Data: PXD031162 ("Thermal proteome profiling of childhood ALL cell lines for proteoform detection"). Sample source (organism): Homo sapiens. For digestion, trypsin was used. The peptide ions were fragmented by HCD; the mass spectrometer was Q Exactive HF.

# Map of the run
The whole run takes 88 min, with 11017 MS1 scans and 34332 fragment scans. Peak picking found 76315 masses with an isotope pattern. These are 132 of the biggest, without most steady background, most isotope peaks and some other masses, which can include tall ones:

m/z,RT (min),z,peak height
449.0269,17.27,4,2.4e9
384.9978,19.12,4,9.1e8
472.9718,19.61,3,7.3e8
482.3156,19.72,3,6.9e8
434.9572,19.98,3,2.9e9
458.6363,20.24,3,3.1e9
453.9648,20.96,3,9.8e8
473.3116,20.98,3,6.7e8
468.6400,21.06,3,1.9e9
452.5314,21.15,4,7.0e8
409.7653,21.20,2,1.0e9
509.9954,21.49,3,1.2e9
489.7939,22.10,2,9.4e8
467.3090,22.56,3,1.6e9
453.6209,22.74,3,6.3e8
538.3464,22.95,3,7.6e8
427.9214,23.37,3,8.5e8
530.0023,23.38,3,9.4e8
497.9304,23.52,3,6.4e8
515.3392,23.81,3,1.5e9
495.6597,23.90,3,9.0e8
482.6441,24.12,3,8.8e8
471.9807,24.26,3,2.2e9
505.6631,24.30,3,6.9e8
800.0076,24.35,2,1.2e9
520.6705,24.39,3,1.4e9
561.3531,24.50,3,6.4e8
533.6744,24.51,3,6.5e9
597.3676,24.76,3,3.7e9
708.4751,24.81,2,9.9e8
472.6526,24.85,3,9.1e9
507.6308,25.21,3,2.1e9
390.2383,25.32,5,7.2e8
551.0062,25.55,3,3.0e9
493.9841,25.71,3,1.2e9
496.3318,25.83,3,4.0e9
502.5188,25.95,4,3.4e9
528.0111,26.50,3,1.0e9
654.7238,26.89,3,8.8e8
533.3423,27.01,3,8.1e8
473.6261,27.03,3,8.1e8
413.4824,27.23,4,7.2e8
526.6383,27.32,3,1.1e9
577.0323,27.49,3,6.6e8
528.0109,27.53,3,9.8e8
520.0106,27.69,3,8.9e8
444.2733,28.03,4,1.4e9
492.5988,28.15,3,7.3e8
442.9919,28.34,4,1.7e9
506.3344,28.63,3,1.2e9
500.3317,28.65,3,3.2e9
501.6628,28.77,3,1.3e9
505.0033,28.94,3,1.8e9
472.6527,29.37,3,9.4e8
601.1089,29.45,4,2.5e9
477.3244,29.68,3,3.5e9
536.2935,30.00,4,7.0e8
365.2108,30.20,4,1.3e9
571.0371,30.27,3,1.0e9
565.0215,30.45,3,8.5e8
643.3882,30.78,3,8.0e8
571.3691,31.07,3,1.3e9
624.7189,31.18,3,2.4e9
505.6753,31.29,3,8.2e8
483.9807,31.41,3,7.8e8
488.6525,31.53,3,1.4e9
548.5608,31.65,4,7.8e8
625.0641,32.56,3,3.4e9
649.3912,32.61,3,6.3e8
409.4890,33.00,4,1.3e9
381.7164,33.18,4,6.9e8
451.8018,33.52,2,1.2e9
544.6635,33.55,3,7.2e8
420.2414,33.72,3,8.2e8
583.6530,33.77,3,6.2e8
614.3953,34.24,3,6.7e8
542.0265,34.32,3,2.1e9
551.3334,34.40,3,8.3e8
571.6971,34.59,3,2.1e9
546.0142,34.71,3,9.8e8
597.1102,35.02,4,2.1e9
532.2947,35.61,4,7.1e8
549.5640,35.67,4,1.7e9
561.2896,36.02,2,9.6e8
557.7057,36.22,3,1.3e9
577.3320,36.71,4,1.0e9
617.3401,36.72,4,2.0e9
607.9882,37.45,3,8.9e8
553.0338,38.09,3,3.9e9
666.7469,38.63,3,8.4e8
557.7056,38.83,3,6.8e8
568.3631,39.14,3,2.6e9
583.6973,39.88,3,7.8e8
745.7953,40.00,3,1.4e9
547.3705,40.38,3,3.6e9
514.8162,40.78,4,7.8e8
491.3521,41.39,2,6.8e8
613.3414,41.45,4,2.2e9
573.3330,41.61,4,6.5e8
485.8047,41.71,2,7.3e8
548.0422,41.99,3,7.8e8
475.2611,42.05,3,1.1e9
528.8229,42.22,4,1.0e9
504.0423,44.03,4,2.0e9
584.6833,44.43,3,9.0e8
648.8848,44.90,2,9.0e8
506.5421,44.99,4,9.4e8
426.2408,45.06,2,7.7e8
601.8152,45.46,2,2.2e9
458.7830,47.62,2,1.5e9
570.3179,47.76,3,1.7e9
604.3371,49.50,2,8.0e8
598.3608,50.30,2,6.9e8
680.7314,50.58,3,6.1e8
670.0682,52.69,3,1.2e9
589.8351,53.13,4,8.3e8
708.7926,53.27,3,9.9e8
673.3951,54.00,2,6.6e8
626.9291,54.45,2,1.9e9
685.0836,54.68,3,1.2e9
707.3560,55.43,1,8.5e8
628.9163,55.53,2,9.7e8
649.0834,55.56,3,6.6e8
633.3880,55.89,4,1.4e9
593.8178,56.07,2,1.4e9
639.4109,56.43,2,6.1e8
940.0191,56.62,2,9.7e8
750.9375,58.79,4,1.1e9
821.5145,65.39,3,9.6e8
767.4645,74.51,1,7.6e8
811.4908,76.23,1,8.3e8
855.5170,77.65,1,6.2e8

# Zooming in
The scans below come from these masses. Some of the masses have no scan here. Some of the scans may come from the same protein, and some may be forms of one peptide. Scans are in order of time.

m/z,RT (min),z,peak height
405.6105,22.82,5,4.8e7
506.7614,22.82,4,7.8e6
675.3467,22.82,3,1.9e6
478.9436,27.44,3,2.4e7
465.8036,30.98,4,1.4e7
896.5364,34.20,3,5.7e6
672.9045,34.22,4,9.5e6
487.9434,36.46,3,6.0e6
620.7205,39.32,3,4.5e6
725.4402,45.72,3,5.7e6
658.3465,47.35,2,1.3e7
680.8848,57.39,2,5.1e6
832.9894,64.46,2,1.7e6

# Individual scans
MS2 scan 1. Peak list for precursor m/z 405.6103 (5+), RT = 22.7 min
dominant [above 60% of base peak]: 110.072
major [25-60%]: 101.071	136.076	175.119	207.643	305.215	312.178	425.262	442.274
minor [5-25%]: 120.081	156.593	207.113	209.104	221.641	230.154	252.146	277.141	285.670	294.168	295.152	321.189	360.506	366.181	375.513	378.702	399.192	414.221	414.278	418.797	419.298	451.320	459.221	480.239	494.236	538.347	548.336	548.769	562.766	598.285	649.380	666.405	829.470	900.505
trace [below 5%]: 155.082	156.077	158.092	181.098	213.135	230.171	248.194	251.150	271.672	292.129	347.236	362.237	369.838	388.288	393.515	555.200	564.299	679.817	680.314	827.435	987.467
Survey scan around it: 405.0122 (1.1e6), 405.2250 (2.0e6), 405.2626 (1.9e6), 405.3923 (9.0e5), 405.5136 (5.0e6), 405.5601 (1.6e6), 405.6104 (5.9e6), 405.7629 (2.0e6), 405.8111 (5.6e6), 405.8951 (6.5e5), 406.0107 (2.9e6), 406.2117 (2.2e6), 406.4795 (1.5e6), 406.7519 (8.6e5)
Rank 1: (+304.21)-HQADAC(+57.02)HAYQIIHR
Confidence in the match: secure, 99%
Peak assignments: 175.12 (y1); 312.18 (y2); 156.59 (y2++); 425.26 (y3); 213.14 (y3++); 538.35 (y4); 666.41 (y5); 829.47 (y6); 900.51 (y7); 442.27 (b1); 221.64 (b1++); 285.67 (b2++); 321.19 (b3++); 378.70 (b4++); 827.44 (b5); 414.22 (b5++); 987.47 (b6); 494.24 (b6++); 562.77 (b7++); 375.51 (b7+++); 598.29 (b8++); 399.19 (b8+++); 679.82 (b9++); 158.09 (y1-NH3); 294.17 (y2-H2O); 295.15 (y2-NH3); 649.38 (y5-NH3); 414.28 (a1); 209.10 (internal HA); 251.15 (internal IH); 292.13 (internal YQ); 101.07 (imm(Q)); 110.07 (imm(H)); 136.08 (imm(Y)); 305.22 (cleaved tag); 680.31 (b9++ 13C)

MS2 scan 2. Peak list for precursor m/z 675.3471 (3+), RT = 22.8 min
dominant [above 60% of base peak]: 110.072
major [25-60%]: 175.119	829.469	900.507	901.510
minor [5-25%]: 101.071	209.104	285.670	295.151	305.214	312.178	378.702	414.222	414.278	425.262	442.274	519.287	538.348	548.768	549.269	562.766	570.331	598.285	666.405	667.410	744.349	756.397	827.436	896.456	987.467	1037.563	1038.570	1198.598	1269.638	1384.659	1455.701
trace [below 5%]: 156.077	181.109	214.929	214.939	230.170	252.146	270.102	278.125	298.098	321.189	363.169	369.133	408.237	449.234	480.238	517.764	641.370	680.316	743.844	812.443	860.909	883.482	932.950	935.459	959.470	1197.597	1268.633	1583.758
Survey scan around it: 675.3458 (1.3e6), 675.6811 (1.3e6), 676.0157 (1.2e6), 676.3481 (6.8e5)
Same neutral mass as scan 1, at another charge and at about the same time. Shared peaks include that scan's b8++, y1, y2, y3, y4, y5, y6 and y7.
Rank 1: (+304.21)-HQADAC(+57.02)HAYQIIHR
Confidence in the match: secure, 99%
Peak assignments: 175.12 (y1); 312.18 (y2); 425.26 (y3); 538.35 (y4); 666.41 (y5); 829.47 (y6); 900.51 (y7); 1037.56 (y8); 519.29 (y8++); 1197.60 (y9); 1268.63 (y10); 442.27 (b1); 570.33 (b2); 285.67 (b2++); 641.37 (b3); 321.19 (b3++); 756.40 (b4); 378.70 (b4++); 827.44 (b5); 414.22 (b5++); 987.47 (b6); 562.77 (b7++); 598.29 (b8++); 743.84 (b10++); 295.15 (y2-NH3); 408.24 (y3-NH3); 812.44 (y6-NH3); 883.48 (y7-NH3); 414.28 (a1); 959.47 (a6); 181.11 (internal HA-CO); 209.10 (internal HA); 270.10 (internal C(+57.02)H-CO); 298.10 (internal C(+57.02)H); 363.17 (internal AYQ); 369.13 (internal AC(+57.02)H); 101.07 (imm(Q)); 110.07 (imm(H)); 305.21 (cleaved tag); 901.51 (y7 13C)

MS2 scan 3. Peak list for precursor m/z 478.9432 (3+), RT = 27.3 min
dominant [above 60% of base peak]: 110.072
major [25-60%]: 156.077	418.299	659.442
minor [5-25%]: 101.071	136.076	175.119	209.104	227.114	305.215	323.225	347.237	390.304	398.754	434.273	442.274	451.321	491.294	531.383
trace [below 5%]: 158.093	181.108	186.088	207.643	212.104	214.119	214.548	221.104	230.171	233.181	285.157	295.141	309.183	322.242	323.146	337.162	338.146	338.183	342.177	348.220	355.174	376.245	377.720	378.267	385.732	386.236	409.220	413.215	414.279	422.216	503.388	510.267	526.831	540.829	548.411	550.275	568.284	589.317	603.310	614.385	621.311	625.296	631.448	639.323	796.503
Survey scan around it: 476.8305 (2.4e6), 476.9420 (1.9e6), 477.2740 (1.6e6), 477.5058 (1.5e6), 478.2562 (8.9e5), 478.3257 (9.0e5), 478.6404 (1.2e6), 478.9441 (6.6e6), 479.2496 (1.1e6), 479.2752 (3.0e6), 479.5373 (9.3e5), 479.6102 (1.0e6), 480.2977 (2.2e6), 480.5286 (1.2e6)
Rank 1: (+304.21)-LIQHANVQAH
Confidence in the match: secure, 99%
Peak assignments: 156.08 (y1); 227.11 (y2); 355.17 (y3); 568.28 (y5); 639.32 (y6); 418.30 (b1); 531.38 (b2); 659.44 (b3); 796.50 (b4); 398.75 (b4++); 434.27 (b5++); 491.29 (b6++); 540.83 (b7++); 209.10 (y2-H2O); 337.16 (y3-H2O); 338.15 (y3-NH3); 390.30 (a1); 503.39 (a2); 631.45 (a3); 158.09 (internal AN-CO); 186.09 (internal AN); 214.12 (internal NV); 285.16 (internal ANV); 323.15 (internal HAN); 342.18 (internal NVQ); 413.22 (internal ANVQ); 422.22 (internal HANV); 101.07 (imm(Q)); 110.07 (imm(H)); 305.22 (cleaved tag)

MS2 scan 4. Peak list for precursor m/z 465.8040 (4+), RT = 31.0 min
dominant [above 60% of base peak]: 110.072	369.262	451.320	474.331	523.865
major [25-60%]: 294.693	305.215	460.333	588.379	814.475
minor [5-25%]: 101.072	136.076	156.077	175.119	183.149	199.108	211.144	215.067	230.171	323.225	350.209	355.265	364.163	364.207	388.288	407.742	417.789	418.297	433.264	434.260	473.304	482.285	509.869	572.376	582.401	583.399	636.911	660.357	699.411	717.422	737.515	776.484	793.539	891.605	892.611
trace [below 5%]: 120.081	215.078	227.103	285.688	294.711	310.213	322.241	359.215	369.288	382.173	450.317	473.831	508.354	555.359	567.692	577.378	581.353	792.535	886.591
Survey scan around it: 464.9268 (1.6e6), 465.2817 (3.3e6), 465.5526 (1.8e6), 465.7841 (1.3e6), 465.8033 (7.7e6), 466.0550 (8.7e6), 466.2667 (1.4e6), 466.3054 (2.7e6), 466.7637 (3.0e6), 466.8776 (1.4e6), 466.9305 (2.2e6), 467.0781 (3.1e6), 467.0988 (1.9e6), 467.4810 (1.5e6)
Rank 1: (+304.21)-K(+304.21)PIVPEHK(+304.21)
Confidence in the match: secure, 99%
Peak assignments: 451.32 (y1); 588.38 (y2); 294.69 (y2++); 717.42 (y3); 359.22 (y3++); 814.48 (y4); 407.74 (y4++); 737.52 (b1); 369.26 (b1++); 417.79 (b2++); 474.33 (b3++); 523.87 (b4++); 636.91 (b6++); 699.41 (y3-H2O); 350.21 (y3-H2O++); 183.15 (internal PI-CO); 199.11 (internal PE-CO); 211.14 (internal PI); 227.10 (internal PE); 310.21 (internal PIV); 364.16 (internal PEH); 110.07 (imm(H)); 305.22 (cleaved tag)

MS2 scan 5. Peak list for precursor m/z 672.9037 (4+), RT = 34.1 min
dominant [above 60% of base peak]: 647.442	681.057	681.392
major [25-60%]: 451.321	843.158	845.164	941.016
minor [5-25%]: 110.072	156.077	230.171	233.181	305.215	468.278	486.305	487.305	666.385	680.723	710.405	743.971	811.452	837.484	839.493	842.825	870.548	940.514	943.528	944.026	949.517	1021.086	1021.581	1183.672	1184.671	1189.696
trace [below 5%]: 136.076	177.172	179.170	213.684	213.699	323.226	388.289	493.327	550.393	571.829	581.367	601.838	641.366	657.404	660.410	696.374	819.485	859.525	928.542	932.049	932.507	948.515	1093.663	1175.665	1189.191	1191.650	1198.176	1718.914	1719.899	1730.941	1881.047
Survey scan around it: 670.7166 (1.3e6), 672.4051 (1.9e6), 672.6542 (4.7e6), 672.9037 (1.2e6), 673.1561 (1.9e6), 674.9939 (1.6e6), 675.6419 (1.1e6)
Rank 1: (+304.21)-YLETHPRPPK(+304.21)PDPVK(+304.21) isolated at M+2
Confidence in the match: secure, 99%
Peak assignments: 451.32 (y1); 550.39 (y2); 647.44 (y3); 859.53 (y5); 468.28 (b1); 581.37 (b2); 710.41 (b3); 811.45 (b4); 948.52 (b5); 680.72 (b12+++); 839.49 (internal PPK(+304.21)PD); 110.07 (imm(H)); 136.08 (imm(Y)); 305.22 (cleaved tag); 681.06 (b12+++ 13C); 681.39 (b12+++ 13C2); 949.52 (b5 13C)

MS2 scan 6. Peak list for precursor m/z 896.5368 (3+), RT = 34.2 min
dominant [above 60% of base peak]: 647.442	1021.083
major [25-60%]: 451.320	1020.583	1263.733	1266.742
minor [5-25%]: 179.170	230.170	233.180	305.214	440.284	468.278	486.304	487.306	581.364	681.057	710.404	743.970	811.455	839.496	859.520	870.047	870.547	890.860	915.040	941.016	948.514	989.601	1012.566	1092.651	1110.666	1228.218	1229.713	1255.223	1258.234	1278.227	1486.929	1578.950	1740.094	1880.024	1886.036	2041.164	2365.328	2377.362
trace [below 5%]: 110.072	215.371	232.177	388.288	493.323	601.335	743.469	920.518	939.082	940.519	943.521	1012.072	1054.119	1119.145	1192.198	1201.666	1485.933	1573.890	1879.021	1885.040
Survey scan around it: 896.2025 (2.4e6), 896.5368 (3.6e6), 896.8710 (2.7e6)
Rank 1: (+304.21)-YLETHPRPPK(+304.21)PDPVK(+304.21) isolated at M+1
Confidence in the match: secure, 99%
Peak assignments: 451.32 (y1); 647.44 (y3); 859.52 (y5); 1485.93 (y8); 743.47 (y8++); 870.05 (y10++); 468.28 (b1); 581.36 (b2); 710.40 (b3); 811.46 (b4); 948.51 (b5); 1201.67 (b7); 601.34 (b7++); 1020.58 (b12++); 1012.07 (b12-NH3++); 440.28 (a1); 920.52 (a5); 839.50 (internal PPK(+304.21)PD); 110.07 (imm(H)); 305.21 (cleaved tag); 743.97 (y8++ 13C); 870.55 (y10++ 13C); 1012.57 (b12-NH3++ 13C); 1021.08 (b12++ 13C); 1486.93 (y8 13C)

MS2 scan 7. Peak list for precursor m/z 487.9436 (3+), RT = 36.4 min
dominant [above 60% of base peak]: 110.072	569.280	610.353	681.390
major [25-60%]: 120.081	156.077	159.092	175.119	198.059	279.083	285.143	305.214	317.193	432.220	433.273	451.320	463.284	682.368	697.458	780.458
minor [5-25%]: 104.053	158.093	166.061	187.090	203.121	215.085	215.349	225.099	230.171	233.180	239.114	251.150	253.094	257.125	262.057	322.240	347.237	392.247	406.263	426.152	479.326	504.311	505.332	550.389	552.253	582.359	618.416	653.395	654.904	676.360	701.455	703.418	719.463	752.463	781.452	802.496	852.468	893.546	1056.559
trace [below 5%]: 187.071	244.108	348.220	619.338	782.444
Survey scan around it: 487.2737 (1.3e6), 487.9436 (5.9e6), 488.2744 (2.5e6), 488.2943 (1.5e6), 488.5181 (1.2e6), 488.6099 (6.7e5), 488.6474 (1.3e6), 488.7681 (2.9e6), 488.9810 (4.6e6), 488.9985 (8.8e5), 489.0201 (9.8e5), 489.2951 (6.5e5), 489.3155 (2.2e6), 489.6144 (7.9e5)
Rank 1: (+304.21)-TGFAVIHDAAR
Confidence in the match: secure, 99%
Peak assignments: 175.12 (y1); 317.19 (y3); 432.22 (y4); 569.28 (y5); 285.14 (y5++); 682.37 (y6); 852.47 (y8); 1056.56 (y10); 406.26 (b1); 463.28 (b2); 610.35 (b3); 681.39 (b4); 780.46 (b5); 893.55 (b6); 158.09 (y1-NH3); 552.25 (y5-NH3); 582.36 (a3); 653.40 (a4); 752.46 (a5); 187.07 (internal DA); 225.10 (internal HD-CO); 251.15 (internal IH); 253.09 (internal HD); 110.07 (imm(H)); 120.08 (imm(F)); 305.21 (cleaved tag)

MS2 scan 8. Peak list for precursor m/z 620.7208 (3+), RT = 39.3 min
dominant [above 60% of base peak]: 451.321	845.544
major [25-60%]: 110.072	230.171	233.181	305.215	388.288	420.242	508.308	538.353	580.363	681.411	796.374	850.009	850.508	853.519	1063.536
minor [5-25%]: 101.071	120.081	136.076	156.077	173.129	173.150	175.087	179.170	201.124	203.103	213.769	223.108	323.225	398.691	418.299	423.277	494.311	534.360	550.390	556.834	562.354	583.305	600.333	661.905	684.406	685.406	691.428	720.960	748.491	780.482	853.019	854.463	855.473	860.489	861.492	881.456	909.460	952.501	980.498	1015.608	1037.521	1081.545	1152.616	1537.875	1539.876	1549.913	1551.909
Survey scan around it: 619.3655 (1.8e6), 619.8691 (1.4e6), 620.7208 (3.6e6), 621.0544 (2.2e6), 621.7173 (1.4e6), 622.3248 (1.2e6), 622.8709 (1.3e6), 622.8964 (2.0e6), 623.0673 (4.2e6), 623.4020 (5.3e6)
Rank 1: (+304.21)-DYK(+304.21)PPISK(+304.21)
Confidence in the match: secure, 99%
Peak assignments: 451.32 (y1); 538.35 (y2); 748.49 (y4); 845.54 (y5); 423.28 (y5++); 720.96 (y7++); 420.24 (b1); 583.31 (b2); 1015.61 (b3); 508.31 (b3++); 556.83 (b4++); 661.91 (b6++); 136.08 (imm(Y)); 305.22 (cleaved tag)

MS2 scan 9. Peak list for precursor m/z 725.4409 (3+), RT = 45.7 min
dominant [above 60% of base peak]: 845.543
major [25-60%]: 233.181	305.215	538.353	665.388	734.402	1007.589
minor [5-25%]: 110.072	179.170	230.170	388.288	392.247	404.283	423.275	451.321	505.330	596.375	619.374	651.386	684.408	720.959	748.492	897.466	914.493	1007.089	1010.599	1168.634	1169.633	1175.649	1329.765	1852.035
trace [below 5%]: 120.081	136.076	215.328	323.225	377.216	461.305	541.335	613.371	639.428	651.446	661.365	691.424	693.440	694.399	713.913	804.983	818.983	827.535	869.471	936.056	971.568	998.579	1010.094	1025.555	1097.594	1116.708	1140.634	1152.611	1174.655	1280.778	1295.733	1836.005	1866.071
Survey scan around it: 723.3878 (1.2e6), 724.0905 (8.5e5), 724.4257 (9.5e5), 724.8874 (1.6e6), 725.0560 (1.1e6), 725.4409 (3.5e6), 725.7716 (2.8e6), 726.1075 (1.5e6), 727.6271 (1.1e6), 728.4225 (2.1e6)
Compared with scan 8, the neutral mass is about 314.16 Da heavier. Shared peaks include scan 8's y1, y2, y4, y5, y5++ and y7++. Shifted by that mass, divided by the ion's charge: scan 8's b1 to 734.40 (b4 here), b2 to 897.47 (b5 here), b3 to 1329.77 (b6 here), b3++ to 665.39 (b6++ here), b4++ to 713.91 (b7++ here).
Rank 1: (+304.21)-SLNDYK(+304.21)PPISK(+304.21)
Confidence in the match: secure, 99%
Peak assignments: 451.32 (y1); 538.35 (y2); 748.49 (y4); 845.54 (y5); 423.28 (y5++); 639.43 (y6++); 720.96 (y7++); 392.25 (b1); 505.33 (b2); 619.37 (b3); 734.40 (b4); 897.47 (b5); 1329.77 (b6); 665.39 (b6++); 713.91 (b7++); 818.98 (b9++); 827.54 (y5-H2O); 869.47 (a5); 596.38 (internal YK(+304.21)); 136.08 (imm(Y)); 305.22 (cleaved tag)

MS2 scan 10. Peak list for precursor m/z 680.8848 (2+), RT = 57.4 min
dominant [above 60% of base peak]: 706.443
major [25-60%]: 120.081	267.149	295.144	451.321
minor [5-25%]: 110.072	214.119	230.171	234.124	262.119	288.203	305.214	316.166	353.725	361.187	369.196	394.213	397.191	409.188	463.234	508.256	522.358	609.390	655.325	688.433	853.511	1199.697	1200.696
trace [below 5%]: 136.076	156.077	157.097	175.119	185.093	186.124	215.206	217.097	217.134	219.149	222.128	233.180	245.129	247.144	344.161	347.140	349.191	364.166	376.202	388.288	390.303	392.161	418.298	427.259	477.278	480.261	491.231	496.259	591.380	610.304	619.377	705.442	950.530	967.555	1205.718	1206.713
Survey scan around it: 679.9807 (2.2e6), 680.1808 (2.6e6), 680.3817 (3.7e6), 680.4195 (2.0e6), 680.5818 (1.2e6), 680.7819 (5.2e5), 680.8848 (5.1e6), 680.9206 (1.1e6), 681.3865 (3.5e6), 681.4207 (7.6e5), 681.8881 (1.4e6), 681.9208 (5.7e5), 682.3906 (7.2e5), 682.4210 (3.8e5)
Rank 1: FFVNFPSAK(+304.21)
Confidence in the match: secure, 99%
Peak assignments: 451.32 (y1); 522.36 (y2); 609.39 (y3); 706.44 (y4); 353.73 (y4++); 853.51 (y5); 427.26 (y5++); 967.56 (y6); 295.14 (b2); 394.21 (b3); 508.26 (b4); 655.33 (b5); 591.38 (y3-H2O); 688.43 (y4-H2O); 950.53 (y6-NH3); 376.20 (b3-H2O); 491.23 (b4-NH3); 267.15 (a2); 480.26 (a4); 157.10 (internal PS-CO); 185.09 (internal PS); 186.12 (internal VN-CO); 214.12 (internal VN); 217.13 (internal FP-CO); 219.15 (internal FV-CO); 234.12 (internal NF-CO); 245.13 (internal FP); 247.14 (internal FV); 262.12 (internal NF); 361.19 (internal FVN); 120.08 (imm(F)); 305.21 (cleaved tag)

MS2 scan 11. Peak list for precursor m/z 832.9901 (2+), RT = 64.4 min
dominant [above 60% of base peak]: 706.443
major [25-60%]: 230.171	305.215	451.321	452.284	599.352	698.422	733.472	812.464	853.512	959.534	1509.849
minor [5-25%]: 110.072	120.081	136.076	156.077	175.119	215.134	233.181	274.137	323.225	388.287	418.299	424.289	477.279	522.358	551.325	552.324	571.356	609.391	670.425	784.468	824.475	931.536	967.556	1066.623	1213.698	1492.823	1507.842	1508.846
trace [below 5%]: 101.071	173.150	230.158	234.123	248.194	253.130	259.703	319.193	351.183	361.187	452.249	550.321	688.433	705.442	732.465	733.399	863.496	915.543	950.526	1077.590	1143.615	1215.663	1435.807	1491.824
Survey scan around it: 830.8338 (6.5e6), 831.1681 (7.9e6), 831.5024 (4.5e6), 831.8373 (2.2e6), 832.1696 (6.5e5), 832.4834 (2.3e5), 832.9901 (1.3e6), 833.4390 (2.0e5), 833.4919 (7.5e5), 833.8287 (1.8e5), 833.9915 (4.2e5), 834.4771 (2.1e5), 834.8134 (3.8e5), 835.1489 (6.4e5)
Against scan 10, the neutral mass is about 304.21 Da heavier. The peaks in common include scan 10's y1, y2, y3, y4, y5 and y6. Moved by the same mass: scan 10's b2 to 599.35, b3 to 698.42, b4 to 812.46, b5 to 959.53.
Rank 1: (+304.21)-FFVNFPSAK(+304.21)
Confidence in the match: secure, 99%
Peak assignments: 451.32 (y1); 522.36 (y2); 609.39 (y3); 706.44 (y4); 853.51 (y5); 967.56 (y6); 1066.62 (y7); 1213.70 (y8); 452.28 (b1); 599.35 (b2); 698.42 (b3); 812.46 (b4); 959.53 (b5); 1143.62 (b7); 688.43 (y4-H2O); 950.53 (y6-NH3); 424.29 (a1); 571.36 (a2); 670.43 (a3); 784.47 (a4); 931.54 (a5); 824.48 (prec-NH3++); 361.19 (internal FVN); 120.08 (imm(F)); 305.22 (cleaved tag)

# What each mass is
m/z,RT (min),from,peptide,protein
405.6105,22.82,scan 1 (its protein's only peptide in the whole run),(+304.21)-HQADAC(+57.02)HAYQIIHR,LGMN (rests on one peptide)
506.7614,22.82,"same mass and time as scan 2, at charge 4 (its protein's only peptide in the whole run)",(+304.21)-HQADAC(+57.02)HAYQIIHR,LGMN (rests on one peptide)
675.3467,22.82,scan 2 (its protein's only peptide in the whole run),(+304.21)-HQADAC(+57.02)HAYQIIHR,LGMN (rests on one peptide)
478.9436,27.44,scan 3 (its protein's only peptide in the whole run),(+304.21)-LIQHANVQAH,STXBP2 (rests on one peptide)
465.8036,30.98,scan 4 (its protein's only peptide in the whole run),(+304.21)-K(+304.21)PIVPEHK(+304.21),ZC3H12C (rests on one peptide)
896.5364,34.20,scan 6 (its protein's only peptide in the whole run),(+304.21)-YLETHPRPPK(+304.21)PDPVK(+304.21) isolated at M+1,MTA1 (rests on one peptide)
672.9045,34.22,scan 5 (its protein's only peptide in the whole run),(+304.21)-YLETHPRPPK(+304.21)PDPVK(+304.21) isolated at M+2,MTA1 (rests on one peptide)
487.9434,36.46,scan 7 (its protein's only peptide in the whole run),(+304.21)-TGFAVIHDAAR,CDKN2C (rests on one peptide)
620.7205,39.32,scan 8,(+304.21)-DYK(+304.21)PPISK(+304.21),SCAF8
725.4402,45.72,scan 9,(+304.21)-SLNDYK(+304.21)PPISK(+304.21),SCAF8
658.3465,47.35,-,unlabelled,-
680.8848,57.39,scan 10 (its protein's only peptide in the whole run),FFVNFPSAK(+304.21),CYGB (rests on one peptide)
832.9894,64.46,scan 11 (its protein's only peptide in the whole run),(+304.21)-FFVNFPSAK(+304.21),CYGB (rests on one peptide)

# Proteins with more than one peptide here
- Scans 8 and 9: 2 peptides of SR-related and CTD-associated factor 8 (SCAF8, Q9UPN6). These scans cover residues 13-23 of its 1271 residues.